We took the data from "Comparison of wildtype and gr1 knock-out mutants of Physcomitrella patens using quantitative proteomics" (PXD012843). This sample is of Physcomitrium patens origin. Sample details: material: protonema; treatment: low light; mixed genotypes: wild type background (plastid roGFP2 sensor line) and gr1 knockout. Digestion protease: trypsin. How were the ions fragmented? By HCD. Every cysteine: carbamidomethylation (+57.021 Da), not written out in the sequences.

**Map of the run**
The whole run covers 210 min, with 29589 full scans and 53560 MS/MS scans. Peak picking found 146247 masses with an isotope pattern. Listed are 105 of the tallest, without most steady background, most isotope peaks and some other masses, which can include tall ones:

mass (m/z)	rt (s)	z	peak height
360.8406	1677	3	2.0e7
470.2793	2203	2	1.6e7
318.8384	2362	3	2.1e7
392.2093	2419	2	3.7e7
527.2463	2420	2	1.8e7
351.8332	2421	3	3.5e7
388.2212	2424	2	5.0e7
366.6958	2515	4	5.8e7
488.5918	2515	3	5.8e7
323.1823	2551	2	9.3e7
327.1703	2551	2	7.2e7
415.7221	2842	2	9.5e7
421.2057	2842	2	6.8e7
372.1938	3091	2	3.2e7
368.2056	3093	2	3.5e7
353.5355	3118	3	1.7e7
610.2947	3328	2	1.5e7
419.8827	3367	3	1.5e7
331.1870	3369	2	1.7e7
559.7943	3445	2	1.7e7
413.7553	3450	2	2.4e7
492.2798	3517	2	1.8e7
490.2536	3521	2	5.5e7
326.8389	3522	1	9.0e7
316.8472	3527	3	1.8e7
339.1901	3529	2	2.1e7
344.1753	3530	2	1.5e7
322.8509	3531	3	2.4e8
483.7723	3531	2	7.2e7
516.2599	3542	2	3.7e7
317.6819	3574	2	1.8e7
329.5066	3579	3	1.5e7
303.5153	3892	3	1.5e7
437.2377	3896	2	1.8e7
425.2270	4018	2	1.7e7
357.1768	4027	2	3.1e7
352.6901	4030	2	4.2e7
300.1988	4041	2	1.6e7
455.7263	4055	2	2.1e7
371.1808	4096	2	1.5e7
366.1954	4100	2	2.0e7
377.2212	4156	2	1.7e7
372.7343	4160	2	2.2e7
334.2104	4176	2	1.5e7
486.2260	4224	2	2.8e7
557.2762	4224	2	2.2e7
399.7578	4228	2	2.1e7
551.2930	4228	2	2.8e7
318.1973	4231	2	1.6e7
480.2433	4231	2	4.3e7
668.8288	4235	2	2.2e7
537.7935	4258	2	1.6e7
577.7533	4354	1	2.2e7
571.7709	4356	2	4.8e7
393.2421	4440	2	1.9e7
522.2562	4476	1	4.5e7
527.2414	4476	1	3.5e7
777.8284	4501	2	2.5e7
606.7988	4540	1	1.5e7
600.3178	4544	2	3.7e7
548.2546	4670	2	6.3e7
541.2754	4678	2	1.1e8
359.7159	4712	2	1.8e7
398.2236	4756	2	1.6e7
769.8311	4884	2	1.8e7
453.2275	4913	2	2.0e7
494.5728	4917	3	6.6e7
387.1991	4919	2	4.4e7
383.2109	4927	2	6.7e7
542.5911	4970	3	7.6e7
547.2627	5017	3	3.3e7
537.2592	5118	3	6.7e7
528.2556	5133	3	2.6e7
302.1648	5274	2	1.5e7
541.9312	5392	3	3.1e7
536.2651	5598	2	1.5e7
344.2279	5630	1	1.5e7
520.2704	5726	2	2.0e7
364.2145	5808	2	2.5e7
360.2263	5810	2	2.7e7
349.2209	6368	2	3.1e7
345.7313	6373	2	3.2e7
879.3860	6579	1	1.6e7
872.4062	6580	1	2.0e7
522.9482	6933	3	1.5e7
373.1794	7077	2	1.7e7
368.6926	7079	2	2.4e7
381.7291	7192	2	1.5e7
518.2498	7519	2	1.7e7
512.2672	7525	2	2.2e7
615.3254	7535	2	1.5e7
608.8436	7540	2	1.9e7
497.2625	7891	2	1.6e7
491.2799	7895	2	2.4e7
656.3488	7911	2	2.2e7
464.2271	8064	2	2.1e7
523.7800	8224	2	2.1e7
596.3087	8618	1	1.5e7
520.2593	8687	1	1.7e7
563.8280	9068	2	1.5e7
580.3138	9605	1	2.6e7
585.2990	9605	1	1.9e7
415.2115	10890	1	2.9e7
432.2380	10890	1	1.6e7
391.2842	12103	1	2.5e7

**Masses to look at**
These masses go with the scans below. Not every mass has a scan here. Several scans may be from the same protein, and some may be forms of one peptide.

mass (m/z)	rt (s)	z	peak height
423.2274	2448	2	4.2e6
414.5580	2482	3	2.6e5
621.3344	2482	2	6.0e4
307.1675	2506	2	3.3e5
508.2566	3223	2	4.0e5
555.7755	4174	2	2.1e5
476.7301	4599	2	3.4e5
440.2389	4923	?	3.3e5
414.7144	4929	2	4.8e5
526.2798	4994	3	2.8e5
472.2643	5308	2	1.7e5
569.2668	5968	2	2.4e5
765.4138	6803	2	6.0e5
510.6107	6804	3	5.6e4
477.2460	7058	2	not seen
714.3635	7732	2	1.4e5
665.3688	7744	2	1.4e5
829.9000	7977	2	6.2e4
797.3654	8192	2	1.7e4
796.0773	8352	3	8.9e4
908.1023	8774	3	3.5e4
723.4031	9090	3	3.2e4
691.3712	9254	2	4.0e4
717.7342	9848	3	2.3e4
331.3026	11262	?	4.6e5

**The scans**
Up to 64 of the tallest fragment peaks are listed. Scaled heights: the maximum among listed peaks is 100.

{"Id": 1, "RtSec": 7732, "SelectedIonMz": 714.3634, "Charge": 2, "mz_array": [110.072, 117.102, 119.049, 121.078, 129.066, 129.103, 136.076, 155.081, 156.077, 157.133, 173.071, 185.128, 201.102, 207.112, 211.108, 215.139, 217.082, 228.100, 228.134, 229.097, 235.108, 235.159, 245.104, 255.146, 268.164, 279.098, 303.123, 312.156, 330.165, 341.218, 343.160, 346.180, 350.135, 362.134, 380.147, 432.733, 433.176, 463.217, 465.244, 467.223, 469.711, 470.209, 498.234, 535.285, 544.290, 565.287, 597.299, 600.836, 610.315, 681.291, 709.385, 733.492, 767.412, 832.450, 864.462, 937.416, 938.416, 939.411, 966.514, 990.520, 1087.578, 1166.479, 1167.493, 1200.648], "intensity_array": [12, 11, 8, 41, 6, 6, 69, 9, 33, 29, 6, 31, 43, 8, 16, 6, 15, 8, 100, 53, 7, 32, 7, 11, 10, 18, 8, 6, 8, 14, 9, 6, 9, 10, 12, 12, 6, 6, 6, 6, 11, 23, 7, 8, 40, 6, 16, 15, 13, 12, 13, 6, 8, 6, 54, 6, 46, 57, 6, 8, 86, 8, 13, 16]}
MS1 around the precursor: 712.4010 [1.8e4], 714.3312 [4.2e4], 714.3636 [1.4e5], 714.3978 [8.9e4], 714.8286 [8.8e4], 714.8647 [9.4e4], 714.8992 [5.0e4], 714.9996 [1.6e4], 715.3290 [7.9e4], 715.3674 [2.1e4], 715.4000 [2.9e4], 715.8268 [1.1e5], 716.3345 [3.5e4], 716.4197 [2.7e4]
Matches:
1. LAYDTPGIVNEVH	99%
From: transaldolase (LOC112292756, A9TQS8)
Identified fragments:
ion	m/z
imm. H	110.07
imm. Y	136.08
y1	156.08
a2	157.13
b2	185.13
y2	255.15
int PGI	268.16
int VNE	343.16
int AYD	350.14
int YDT-H2O	362.13
int YDT	380.15
y8^2	432.73
b4	463.22
y4	498.23
y5	597.30
y7	767.41
y8	864.46

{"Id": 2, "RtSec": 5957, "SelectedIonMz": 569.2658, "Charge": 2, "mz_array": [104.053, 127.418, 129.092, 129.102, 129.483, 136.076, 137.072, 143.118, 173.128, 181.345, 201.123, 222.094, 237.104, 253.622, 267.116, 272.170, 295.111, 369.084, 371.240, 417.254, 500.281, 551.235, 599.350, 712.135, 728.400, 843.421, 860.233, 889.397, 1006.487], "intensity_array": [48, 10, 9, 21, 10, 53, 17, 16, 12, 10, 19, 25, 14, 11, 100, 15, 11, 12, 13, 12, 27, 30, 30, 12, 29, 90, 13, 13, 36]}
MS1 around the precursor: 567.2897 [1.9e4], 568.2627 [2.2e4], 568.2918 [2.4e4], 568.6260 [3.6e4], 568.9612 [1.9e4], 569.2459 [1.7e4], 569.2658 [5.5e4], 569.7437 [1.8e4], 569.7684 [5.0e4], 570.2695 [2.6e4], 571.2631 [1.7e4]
Matches:
1. MYDEVEVPR	99%
From: transaldolase (LOC112292756, A9TQS8)
Identified fragments:
ion	m/z
imm. M	104.05
imm. Y	136.08
a2	267.12
y2	272.17
b2	295.11
y3	371.24
y4	500.28
y5	599.35
y6	728.40
y7	843.42
y8	1006.49

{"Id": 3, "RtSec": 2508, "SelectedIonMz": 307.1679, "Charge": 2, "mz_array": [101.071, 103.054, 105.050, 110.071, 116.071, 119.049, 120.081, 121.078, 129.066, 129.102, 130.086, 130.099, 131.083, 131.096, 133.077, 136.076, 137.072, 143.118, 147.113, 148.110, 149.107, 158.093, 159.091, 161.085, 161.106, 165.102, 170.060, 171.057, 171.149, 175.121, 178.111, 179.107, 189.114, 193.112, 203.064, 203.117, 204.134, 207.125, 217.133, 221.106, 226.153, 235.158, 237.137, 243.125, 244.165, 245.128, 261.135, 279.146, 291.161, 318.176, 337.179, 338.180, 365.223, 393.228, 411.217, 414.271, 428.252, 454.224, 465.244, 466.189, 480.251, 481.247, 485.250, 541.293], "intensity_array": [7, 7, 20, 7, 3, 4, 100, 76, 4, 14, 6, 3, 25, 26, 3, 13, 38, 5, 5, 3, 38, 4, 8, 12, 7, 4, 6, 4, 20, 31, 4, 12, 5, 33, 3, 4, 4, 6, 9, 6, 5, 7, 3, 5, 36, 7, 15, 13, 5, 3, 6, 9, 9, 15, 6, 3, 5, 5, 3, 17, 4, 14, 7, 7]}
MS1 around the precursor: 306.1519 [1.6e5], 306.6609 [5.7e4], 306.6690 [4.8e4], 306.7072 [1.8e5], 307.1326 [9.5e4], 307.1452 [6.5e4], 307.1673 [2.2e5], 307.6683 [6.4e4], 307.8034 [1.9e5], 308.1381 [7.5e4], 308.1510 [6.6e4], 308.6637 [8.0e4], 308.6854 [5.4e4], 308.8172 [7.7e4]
Matches: unknown

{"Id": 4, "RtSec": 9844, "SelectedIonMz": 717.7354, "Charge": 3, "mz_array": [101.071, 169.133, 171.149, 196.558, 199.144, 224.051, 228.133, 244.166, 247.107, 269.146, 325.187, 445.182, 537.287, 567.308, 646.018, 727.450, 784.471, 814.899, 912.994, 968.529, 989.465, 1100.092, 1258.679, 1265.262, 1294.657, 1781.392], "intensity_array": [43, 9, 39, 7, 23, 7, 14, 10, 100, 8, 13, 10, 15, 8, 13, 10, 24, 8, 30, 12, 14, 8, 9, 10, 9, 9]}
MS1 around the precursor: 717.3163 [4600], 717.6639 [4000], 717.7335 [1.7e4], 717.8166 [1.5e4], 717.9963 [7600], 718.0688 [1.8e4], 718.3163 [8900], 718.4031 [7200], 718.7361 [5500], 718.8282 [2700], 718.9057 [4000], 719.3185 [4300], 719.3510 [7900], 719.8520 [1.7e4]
Matches:
1. VVQPVQLEMETLGDIVRPK	90%
From: Ubiquinol oxidase (LOC112278476, A0A2K1IAY0)
Identified fragments:
ion	m/z
imm. Q	101.07
a2	171.15
b2	199.14
y2	244.17
int VQP	325.19
y6	727.45
y7	784.47
y16^2	912.99
y17-NH3^2	968.53
y11	1258.68

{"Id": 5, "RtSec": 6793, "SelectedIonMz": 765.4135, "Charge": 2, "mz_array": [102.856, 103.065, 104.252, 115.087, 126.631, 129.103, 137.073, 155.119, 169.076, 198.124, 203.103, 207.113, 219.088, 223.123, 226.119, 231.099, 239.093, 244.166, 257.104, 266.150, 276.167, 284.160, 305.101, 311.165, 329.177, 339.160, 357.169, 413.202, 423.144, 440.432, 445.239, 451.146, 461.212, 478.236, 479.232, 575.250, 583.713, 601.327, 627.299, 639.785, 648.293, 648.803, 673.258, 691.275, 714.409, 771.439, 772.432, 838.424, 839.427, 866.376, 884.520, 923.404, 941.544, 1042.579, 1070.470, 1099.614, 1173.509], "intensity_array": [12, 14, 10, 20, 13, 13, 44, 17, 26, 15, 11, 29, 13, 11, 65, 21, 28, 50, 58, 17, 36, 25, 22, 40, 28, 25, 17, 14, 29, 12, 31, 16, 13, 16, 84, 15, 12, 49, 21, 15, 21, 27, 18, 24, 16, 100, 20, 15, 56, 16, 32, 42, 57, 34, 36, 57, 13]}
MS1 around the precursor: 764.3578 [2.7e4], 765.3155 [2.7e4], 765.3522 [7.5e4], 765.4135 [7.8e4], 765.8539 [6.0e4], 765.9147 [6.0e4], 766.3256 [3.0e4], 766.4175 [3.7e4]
Matches:
1. LSTEGTGLGLGVSNPK	99%
From: PSII 6.1 kDa protein (LOC112275190, A0A2K1INP0)
Identified fragments:
ion	m/z
y1-H2O	129.10
y2	244.17
b3-H2O	284.16
b4-H2O	413.20
y4	445.24
y6	601.33
y7	714.41
y8	771.44
y9	884.52
y10	941.54
y11	1042.58
y12	1099.61

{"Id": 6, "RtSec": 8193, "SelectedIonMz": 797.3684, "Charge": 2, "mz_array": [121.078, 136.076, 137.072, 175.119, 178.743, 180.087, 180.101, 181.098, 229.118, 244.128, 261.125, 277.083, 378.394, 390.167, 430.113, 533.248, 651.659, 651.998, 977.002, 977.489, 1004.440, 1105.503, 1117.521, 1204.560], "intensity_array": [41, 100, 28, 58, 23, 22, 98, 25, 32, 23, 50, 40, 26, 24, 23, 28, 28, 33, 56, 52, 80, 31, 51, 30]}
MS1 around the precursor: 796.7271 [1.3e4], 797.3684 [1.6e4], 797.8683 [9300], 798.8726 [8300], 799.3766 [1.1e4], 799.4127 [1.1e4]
Matches:
1. IM[Oxidation]ESLGGDLEWGDR	90%
From: Ubiquinol oxidase (LOC112278476, A0A2K1IAY0)
Identified fragments:
ion	m/z
y1	175.12
b2	261.13
b3	390.17
y4	533.25
y9	1004.44
y10	1117.52
y11	1204.56

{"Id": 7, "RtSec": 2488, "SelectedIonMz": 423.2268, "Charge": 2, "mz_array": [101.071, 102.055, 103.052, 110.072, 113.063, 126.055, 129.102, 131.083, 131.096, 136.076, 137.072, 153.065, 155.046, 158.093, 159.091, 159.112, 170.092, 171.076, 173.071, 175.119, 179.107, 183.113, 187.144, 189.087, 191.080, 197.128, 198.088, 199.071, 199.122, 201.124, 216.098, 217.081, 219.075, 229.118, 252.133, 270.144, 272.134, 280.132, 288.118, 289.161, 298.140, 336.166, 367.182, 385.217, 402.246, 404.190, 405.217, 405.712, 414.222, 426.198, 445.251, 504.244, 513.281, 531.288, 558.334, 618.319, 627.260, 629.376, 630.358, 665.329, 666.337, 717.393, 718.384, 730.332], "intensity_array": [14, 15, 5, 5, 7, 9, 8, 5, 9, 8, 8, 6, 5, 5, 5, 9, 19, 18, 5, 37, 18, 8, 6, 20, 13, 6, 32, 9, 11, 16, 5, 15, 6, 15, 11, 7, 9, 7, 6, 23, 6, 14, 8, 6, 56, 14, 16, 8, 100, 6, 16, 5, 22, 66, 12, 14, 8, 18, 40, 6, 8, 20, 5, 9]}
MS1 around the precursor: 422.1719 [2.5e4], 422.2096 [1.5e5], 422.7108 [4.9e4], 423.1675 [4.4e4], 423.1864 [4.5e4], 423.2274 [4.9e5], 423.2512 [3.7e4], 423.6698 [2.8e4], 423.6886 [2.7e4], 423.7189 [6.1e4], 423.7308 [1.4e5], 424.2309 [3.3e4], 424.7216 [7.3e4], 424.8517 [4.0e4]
Matches:
1. QSVELNR	99%
From: Photosystem II reaction center protein L (psbL, Q6YXL7)
Identified fragments:
ion	m/z
a1	101.07
imm. E	102.06
y1-NH3	158.09
y1	175.12
b2-H2O	198.09
b2-NH3	199.07
int VE-CO	201.12
b2	216.10
int VE	229.12
y2-NH3	272.13
y2	289.16
b3-NH3	298.14
y3-NH3	385.22
y3	402.25
parent-H2O^2	414.22
b4-H2O	426.20
y4-H2O	513.28
y4	531.29
y5	630.36
y6	717.39

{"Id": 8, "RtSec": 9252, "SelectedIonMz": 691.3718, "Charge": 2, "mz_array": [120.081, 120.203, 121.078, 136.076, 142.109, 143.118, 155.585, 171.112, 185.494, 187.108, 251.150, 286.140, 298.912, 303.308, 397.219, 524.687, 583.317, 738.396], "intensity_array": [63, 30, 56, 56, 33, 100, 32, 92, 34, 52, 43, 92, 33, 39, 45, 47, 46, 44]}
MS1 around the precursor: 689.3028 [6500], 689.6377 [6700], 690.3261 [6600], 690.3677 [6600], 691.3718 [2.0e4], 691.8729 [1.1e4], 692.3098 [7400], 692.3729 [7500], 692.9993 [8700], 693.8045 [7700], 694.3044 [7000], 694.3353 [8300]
Matches:
1. GLDVDSLVVSHIQ	60%
From: Uncharacterized protein (LOC112293708, A9RQX8), if the peptide is right
Identified fragments:
ion	m/z
a2	143.12
b2	171.11
int VS	187.11
int HI	251.15
b3	286.14
y3	397.22
y5	583.32

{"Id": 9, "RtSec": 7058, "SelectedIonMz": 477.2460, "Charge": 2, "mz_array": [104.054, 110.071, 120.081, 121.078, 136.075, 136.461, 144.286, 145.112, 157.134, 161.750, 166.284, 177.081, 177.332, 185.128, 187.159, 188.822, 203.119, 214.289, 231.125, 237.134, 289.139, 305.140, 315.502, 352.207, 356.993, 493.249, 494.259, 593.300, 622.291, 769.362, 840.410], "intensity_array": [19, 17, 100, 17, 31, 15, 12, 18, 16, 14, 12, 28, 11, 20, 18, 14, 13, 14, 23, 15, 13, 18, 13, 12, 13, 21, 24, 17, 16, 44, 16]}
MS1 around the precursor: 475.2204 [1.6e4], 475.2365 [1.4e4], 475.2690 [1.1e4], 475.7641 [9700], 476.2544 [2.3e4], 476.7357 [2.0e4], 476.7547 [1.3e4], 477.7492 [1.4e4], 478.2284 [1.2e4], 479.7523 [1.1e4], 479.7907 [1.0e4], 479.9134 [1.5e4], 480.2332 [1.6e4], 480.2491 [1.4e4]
Matches:
1. LAFENFGR	99%
From: Ubiquinol oxidase (LOC112278476, A0A2K1IAY0)
Identified fragments:
ion	m/z
imm. F	120.08
a2	157.13
b2	185.13
y4	493.25
y5	622.29
y6	769.36

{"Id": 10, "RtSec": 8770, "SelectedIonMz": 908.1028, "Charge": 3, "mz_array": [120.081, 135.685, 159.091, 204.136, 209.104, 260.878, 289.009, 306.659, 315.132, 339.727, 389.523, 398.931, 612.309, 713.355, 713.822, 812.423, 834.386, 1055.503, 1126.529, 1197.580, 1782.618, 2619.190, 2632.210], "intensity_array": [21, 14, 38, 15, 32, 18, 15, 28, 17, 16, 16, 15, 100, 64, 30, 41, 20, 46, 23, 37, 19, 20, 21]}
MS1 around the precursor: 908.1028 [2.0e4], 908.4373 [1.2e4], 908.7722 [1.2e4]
Matches:
1. AHPGTLSAGDFEWGVAAGDAVTPPENR	90%
From: MBD domain-containing protein (PHYPA_013491, A0A2K1JXW3)
Identified fragments:
ion	m/z
imm. F	120.08
imm. W	159.09
b2	209.10
y5^2	306.66
y5	612.31
y6	713.36
b14^2	713.82
y7	812.42
b17^2	834.39
y10	1055.50
y11	1126.53
y12	1197.58

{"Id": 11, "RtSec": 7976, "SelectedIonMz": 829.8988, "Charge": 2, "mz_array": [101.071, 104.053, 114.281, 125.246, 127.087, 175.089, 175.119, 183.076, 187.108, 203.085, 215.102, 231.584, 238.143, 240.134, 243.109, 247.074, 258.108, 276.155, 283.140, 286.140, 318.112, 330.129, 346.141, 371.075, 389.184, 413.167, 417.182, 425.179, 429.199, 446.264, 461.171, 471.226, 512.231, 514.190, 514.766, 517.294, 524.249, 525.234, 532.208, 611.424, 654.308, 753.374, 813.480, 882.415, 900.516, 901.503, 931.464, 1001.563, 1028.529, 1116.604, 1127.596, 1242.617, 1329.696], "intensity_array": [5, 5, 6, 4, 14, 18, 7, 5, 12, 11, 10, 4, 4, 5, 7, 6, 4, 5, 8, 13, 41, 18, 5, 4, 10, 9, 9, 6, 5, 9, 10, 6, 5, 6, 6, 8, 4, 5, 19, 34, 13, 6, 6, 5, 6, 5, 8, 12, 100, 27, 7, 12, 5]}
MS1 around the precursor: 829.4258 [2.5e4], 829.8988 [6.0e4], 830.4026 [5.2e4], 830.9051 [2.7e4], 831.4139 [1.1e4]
Matches:
1. AMDVDVPGEEVAAVEK	99%
From: MBD domain-containing protein (PHYPA_013491, A0A2K1JXW3)
Identified fragments:
ion	m/z
imm. M	104.05
a2	175.09
int DV-CO	187.11
b2	203.09
int DV	215.10
int MD	247.07
y2	276.16
b3	318.11
int DVD	330.13
int MDV	346.14
a4	389.18
int PGEE	413.17
b4	417.18
int DVDV	429.20
y4	446.26
int MDVD	461.17
int PGEEV	512.23
b5-H2O	514.19
y10^2	514.77
y5	517.29
b5	532.21
y9	931.46
y10	1028.53
y11	1127.60
y12	1242.62
Likely also present: EAGANVDTSSDPLLLR [z=2] - y1 175.12, b3 258.11, y5 611.42, y7 813.48, y8 900.52, y9 1001.56, y12 1329.70

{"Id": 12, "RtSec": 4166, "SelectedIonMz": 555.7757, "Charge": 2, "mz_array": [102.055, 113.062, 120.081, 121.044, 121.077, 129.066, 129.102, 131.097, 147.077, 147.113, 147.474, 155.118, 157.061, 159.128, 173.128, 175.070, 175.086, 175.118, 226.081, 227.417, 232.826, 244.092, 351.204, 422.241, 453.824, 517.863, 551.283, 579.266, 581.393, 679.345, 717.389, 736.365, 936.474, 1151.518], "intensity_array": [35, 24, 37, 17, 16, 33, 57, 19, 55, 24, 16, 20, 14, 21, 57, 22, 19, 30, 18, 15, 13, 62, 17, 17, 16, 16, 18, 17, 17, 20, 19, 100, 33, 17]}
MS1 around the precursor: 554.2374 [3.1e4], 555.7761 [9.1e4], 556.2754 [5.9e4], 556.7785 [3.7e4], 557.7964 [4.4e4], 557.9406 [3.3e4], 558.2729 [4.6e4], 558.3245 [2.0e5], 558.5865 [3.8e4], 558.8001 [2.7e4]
Matches:
1. SSSLGQEAGFK	99%
From: leucine--tRNA ligase (LOC112283068, A0A7I4BX43)
Identified fragments:
ion	m/z
imm. E	102.06
imm. F	120.08
int AG	129.07
y1-H2O	129.10
a2	147.08
y1	147.11
b2-H2O	157.06
b2	175.07
b3-H2O	244.09
y3	351.20
y4	422.24
y5	551.28
y6	679.35
y7	736.37
y9	936.47

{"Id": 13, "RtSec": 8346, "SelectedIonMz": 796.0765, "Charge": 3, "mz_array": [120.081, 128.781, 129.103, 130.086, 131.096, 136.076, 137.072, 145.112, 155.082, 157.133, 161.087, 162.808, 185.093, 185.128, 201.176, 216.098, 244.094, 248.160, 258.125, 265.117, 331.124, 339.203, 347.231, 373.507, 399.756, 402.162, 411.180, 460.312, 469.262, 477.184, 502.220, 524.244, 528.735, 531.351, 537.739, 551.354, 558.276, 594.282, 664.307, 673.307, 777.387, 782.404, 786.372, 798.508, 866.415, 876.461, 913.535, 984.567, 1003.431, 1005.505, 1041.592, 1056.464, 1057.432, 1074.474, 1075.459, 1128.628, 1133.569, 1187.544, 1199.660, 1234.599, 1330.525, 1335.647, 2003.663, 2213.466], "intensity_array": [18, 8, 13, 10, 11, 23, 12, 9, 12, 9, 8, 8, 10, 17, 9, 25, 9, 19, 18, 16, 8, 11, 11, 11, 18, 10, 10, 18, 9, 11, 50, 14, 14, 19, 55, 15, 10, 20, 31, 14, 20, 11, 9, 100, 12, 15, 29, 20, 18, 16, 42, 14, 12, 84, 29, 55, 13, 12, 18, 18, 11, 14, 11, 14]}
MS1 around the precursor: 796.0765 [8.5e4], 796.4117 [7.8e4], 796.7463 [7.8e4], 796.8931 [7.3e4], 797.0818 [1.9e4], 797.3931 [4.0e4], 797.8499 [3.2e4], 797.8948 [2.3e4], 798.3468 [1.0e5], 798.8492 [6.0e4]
Matches:
1. TNSGDKDVDAALASGADPGIALVTK	99%
From: transaldolase (LOC112292756, A9TQS8)
Identified fragments:
ion	m/z
y1-H2O	129.10
y1-NH3	130.09
int PG	155.08
int AL-CO	157.13
int AL	185.13
b2	216.10
int GAD	244.09
y2	248.16
int SGAD	331.12
int PGIA	339.20
y3	347.23
y8^2	399.76
y4	460.31
b10^2	502.22
b11-H2O^2	528.74
y5	531.35
b11^2	537.74
int PGIALV	551.35
b12^2	594.28
b14-H2O^2	664.31
b14^2	673.31
y8	798.51
y9	913.54
y10	984.57
b10	1003.43
y11	1041.59
b11-H2O	1056.46
b11-NH3	1057.43
b11	1074.47
y12	1128.63
b12	1187.54
y13	1199.66
Likely also present: AWTTQEVISLCER [z=2] - b2 258.13, y6 777.39, y7 876.46, y8 1005.51, y9 1133.57

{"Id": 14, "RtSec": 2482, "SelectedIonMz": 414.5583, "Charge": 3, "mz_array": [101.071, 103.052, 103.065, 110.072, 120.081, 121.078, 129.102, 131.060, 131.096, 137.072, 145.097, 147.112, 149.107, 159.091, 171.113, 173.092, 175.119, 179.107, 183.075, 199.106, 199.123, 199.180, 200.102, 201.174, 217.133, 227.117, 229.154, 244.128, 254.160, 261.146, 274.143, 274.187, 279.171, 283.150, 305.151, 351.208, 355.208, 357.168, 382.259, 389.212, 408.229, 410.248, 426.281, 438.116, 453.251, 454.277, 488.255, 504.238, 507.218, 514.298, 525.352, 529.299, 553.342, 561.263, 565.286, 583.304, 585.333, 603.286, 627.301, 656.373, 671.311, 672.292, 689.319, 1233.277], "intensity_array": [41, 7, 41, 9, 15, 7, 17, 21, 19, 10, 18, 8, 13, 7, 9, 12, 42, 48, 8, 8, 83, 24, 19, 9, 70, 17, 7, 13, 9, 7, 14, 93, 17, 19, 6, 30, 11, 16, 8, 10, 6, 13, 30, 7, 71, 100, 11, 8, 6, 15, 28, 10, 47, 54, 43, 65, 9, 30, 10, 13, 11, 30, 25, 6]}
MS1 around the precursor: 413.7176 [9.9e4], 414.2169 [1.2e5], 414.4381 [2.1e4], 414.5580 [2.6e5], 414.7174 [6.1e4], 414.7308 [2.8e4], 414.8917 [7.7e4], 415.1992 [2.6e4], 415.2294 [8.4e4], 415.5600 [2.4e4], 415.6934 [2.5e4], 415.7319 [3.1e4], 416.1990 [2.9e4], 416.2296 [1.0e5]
Matches:
1. RPTVVQGDDVR	99%
From: Uncharacterized protein (LOC112275213, A0A2K1IP88)
Identified fragments:
ion	m/z
imm. Q	101.07
y1	175.12
b2	254.16
y2	274.19
b3	355.21
y3	389.21
a4	426.28
b4	454.28
y4	504.24
a5	525.35
b5	553.34
y5	561.26
y6-H2O	671.31
y6-NH3	672.29
y6	689.32

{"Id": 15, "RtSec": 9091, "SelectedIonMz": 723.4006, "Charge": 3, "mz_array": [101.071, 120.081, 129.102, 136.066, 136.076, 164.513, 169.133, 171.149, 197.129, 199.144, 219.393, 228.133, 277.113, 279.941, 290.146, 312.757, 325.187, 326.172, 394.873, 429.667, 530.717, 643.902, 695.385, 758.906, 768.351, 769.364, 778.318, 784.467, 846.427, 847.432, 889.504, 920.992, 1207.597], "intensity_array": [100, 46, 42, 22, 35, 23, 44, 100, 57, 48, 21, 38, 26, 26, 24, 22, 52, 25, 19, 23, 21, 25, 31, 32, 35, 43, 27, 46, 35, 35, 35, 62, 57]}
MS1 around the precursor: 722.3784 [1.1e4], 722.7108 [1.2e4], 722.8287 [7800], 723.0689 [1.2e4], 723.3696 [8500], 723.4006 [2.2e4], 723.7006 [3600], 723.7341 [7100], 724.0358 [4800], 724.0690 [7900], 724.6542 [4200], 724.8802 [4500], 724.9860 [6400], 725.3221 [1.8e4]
Matches:
1. VVQPVQLEM[Oxidation]ETLGDIVRPK isolated at M+1	60%
From: Ubiquinol oxidase (LOC112278476, A0A2K1IAY0), if the peptide is right
Identified fragments:
ion	m/z
imm. Q	101.07
y1-H2O	129.10
a2	171.15
b2	199.14
int VQP	325.19
y13^2	758.91
y7	784.47
y16^2	920.99

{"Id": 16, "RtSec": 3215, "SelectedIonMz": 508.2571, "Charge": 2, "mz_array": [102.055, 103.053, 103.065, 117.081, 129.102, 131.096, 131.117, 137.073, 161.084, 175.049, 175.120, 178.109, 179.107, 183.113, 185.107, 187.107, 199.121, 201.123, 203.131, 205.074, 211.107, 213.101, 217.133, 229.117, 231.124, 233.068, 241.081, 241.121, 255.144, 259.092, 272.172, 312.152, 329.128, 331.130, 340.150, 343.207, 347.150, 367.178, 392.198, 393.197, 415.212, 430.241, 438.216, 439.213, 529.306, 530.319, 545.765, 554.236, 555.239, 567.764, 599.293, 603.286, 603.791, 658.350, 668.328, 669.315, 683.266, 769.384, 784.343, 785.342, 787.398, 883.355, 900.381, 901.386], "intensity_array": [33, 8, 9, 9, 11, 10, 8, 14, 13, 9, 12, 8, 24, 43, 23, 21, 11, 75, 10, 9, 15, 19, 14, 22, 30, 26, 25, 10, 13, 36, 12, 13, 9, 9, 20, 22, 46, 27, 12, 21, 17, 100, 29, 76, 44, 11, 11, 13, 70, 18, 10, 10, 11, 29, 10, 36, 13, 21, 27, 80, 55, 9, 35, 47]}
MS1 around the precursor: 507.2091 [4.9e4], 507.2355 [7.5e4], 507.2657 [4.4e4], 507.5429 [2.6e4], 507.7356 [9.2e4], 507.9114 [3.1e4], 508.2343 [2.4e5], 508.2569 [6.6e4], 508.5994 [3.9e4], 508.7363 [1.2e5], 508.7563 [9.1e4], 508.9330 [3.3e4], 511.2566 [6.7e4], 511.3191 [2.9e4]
Matches:
1. EVEEVSAPR	99%
From: Uncharacterized protein (LOC112293708, A9RQX8)
Identified fragments:
ion	m/z
a1	102.06
y1	175.12
a2	201.12
b2-H2O	211.11
b2	229.12
y2-NH3	255.14
y2	272.17
b3-H2O	340.15
y3	343.21
y4	430.24
y5	529.31
y6	658.35
y7-H2O	769.38
y7	787.40

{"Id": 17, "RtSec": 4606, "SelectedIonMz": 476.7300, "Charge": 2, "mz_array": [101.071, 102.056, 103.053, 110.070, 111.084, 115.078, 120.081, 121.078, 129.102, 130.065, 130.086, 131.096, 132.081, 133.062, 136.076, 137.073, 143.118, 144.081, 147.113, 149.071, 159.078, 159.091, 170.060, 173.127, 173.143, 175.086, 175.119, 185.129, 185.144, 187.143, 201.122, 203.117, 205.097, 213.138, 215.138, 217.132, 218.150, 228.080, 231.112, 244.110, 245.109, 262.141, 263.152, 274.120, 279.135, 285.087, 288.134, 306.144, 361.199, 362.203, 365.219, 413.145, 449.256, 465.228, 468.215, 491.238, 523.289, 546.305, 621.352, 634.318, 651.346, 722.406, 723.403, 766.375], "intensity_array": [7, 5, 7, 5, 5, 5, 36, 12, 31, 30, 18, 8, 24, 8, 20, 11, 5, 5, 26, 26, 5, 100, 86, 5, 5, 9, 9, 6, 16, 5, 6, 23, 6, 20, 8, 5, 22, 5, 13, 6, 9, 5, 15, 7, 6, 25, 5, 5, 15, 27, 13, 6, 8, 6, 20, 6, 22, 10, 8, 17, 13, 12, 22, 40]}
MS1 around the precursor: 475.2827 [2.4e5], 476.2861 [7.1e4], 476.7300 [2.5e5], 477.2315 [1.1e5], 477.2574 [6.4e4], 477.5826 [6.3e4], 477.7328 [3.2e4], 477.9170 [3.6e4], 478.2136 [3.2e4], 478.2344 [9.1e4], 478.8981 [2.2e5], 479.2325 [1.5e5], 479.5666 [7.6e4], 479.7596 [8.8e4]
Matches:
1. WDQGTFAK	99%
From: transaldolase (LOC112292756, A9TQS8)
Identified fragments:
ion	m/z
imm. Q	101.07
imm. F	120.08
y1-H2O	129.10
y1-NH3	130.09
y1	147.11
imm. W	159.09
y2-NH3	201.12
y2	218.15
a2	274.12
int GTF-H2O	288.13
int GTF	306.14
y3	365.22
b3-NH3	413.15
parent-NH3^2	468.22
y5	523.29
y6-NH3	634.32
y6	651.35
y7	766.38

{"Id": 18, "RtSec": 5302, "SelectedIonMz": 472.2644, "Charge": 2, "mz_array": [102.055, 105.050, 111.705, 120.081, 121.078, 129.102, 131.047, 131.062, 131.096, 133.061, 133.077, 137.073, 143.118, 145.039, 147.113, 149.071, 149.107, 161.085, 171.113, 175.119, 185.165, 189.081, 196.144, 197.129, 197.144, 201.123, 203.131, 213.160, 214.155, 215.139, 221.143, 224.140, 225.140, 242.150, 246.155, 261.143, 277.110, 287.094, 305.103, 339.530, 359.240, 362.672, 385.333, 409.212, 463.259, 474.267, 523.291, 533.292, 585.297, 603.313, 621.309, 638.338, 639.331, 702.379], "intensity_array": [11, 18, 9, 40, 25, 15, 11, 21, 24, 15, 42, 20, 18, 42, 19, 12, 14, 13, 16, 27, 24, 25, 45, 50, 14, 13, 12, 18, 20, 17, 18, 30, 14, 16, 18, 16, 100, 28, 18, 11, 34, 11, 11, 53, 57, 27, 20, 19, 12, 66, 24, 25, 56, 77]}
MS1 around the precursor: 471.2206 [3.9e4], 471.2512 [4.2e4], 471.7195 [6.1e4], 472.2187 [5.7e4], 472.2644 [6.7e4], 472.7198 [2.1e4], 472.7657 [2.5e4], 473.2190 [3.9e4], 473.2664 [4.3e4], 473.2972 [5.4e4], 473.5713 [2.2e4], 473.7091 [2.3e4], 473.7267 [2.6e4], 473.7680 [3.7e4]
Matches:
1. QLVEDLAR	99%
From: Uncharacterized protein (LOC112275213, A0A2K1IP88)
Identified fragments:
ion	m/z
imm. E	102.06
y1	175.12
a2	214.16
b2-H2O	224.14
b2	242.15
y2	246.16
y3	359.24
parent-H2O^2	463.26
y4	474.27
y5	603.31
y6	702.38

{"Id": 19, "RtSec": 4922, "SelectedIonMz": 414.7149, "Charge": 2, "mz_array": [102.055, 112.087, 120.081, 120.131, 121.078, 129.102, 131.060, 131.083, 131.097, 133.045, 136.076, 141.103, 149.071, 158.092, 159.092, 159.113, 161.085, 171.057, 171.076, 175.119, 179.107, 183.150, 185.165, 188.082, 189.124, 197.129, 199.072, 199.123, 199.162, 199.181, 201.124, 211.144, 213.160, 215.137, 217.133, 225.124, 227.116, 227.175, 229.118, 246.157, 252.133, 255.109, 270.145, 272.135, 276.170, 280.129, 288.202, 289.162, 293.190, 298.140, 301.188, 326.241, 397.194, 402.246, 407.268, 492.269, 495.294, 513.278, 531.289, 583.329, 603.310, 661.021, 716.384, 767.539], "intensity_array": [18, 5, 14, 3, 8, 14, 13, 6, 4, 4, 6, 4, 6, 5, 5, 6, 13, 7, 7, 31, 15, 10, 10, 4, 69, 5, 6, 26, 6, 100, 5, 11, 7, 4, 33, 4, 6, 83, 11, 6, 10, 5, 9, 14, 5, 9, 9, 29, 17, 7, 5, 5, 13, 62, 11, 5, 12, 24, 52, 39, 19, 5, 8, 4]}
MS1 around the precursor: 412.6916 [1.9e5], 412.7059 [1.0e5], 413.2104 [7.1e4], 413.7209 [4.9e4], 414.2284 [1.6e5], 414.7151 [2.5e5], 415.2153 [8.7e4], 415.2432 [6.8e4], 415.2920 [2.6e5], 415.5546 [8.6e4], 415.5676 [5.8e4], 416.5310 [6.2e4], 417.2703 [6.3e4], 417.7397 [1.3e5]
Relative to scan 7, this peptide measures about 17.02 Da lighter. Recurring here: scan 7's y1, y2, y3 and y4. Moved by the same mass: that scan's b2 to 199.07.
Matches:
1. [Gln->pyro-Glu]-QSVELNR	99%
From: Photosystem II reaction center protein L (psbL, Q6YXL7)
Identified fragments:
ion	m/z
imm. E	102.06
imm. R-NH3	112.09
y1-NH3	158.09
a2	171.08
y1	175.12
b2	199.07
a3	270.15
y2-NH3	272.14
b3-H2O	280.13
y2	289.16
b3	298.14
y3	402.25
y4-H2O	513.28
y4	531.29

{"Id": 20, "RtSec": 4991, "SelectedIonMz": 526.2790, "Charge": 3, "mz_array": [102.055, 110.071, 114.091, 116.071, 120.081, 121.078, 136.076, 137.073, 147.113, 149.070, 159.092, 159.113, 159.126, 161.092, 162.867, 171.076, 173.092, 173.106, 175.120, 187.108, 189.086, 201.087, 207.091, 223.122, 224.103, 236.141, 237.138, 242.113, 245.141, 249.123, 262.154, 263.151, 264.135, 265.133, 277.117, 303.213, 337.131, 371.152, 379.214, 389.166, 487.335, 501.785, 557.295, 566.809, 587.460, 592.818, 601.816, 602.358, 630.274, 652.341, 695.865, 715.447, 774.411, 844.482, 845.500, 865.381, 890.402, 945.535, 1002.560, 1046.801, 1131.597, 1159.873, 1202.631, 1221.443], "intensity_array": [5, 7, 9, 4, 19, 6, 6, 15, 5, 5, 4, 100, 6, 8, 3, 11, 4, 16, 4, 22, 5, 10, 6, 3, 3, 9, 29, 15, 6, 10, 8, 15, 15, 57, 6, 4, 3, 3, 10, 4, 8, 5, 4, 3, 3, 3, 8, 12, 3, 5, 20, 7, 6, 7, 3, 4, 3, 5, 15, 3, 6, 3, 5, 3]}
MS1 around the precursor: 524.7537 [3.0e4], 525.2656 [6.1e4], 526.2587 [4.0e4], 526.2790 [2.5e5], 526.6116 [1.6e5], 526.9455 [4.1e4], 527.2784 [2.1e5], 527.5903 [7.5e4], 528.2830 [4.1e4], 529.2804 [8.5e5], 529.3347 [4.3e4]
Matches:
1. SVSTAEGTELDAIRK	99%
From: transaldolase (LOC112292756, A9TQS8)
Identified fragments:
ion	m/z
imm. E	102.06
y1	147.11
a2	159.11
b2	187.11
y2	303.21
int STAE	389.17
y4	487.34
y9^2	501.79
y10-H2O^2	557.30
y11-H2O^2	592.82
y11^2	601.82
y5	602.36
y12^2	652.34
y13^2	695.87
y6	715.45
y7	844.48
y8	945.54
y9	1002.56
y10	1131.60
y11	1202.63

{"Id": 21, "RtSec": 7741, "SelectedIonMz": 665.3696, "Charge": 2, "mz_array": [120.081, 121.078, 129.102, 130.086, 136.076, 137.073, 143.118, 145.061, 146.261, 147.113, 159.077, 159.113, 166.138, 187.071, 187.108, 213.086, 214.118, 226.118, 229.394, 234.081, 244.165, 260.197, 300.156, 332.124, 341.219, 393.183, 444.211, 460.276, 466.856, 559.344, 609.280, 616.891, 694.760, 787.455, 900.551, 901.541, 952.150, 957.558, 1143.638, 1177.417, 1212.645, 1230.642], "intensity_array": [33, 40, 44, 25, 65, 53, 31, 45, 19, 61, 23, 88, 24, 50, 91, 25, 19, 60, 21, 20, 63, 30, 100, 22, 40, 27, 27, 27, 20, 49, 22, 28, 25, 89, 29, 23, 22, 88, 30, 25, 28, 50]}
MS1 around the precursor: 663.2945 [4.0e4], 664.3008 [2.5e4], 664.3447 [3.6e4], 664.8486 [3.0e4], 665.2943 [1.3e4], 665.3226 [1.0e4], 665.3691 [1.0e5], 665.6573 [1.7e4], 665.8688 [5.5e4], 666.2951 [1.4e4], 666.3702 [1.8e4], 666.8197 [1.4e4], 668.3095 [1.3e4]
Matches:
1. VSGEGIEVVAEIK	99%
From: MBD domain-containing protein (PHYPA_013491, A0A2K1JXW3)
Identified fragments:
ion	m/z
y1-H2O	129.10
y1-NH3	130.09
int SG	145.06
y1	147.11
int GE-CO	159.08
a2	159.11
int GE	187.07
b2	187.11
b3-H2O	226.12
y2	260.20
int EGI	300.16
y4	460.28
y5	559.34
y7	787.46
y9	957.56
y12-H2O	1212.65

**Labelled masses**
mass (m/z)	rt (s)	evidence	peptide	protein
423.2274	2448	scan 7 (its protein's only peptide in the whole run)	QSVELNR	psbL (rests on one peptide)
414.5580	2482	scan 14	RPTVVQGDDVR	Uncharacterized protein (A0A2K1IP88)
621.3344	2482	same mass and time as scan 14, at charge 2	RPTVVQGDDVR	Uncharacterized protein (A0A2K1IP88)
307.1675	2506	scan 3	unlabelled	-
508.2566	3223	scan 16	EVEEVSAPR	Uncharacterized protein (A9RQX8)
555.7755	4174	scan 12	SSSLGQEAGFK	leucine--tRNA ligase (A0A7I4BX43)
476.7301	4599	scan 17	WDQGTFAK	transaldolase (A9TQS8)
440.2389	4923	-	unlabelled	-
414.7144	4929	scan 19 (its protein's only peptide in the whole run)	[Gln->pyro-Glu]-QSVELNR	psbL (rests on one peptide)
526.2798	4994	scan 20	SVSTAEGTELDAIRK	transaldolase (A9TQS8)
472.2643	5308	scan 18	QLVEDLAR	Uncharacterized protein (A0A2K1IP88)
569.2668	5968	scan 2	MYDEVEVPR	transaldolase (A9TQS8)
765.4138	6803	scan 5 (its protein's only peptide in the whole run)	LSTEGTGLGLGVSNPK	PSII 6.1 kDa protein (A0A2K1INP0) (rests on one peptide)
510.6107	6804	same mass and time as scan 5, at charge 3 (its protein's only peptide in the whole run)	LSTEGTGLGLGVSNPK	PSII 6.1 kDa protein (A0A2K1INP0) (rests on one peptide)
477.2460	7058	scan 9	LAFENFGR	Ubiquinol oxidase (A0A2K1IAY0)
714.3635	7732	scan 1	LAYDTPGIVNEVH	transaldolase (A9TQS8)
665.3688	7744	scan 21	VSGEGIEVVAEIK	MBD domain-containing protein (A0A2K1JXW3)
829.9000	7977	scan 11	AMDVDVPGEEVAAVEK	MBD domain-containing protein (A0A2K1JXW3)
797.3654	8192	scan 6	IM[Oxidation]ESLGGDLEWGDR	Ubiquinol oxidase (A0A2K1IAY0)
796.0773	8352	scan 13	TNSGDKDVDAALASGADPGIALVTK	transaldolase (A9TQS8)
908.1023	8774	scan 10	AHPGTLSAGDFEWGVAAGDAVTPPENR	MBD domain-containing protein (A0A2K1JXW3)
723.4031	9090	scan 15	VVQPVQLEM[Oxidation]ETLGDIVRPK isolated at M+1 (uncertain)	Ubiquinol oxidase (A0A2K1IAY0), if the peptide is right
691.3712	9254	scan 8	GLDVDSLVVSHIQ (uncertain)	Uncharacterized protein (A9RQX8), if the peptide is right
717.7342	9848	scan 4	VVQPVQLEMETLGDIVRPK	Ubiquinol oxidase (A0A2K1IAY0)
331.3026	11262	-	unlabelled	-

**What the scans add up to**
- Scans 1, 2, 13, 17 and 20: 5 peptides of transaldolase (LOC112292756, A9TQS8). These scans cover residues 67-81, 174-186, 191-199, 261-285 and 364-371 of its 408 residues.
- Scans 4, 6 and 9: 3 peptides of Ubiquinol oxidase (LOC112278476, A0A2K1IAY0). These scans cover residues 108-126, 152-159 and 334-347 of its 482 residues. Scan 15 may belong here too.
- Scans 10, 11 and 21: 3 peptides of MBD domain-containing protein (PHYPA_013491, A0A2K1JXW3). These scans cover residues 230-256, 268-280 and 335-350 of its 452 residues.
- Scans 14 and 18: 2 peptides of Uncharacterized protein (LOC112275213, A0A2K1IP88). These scans cover residues 251-261 and 487-494 of its 566 residues.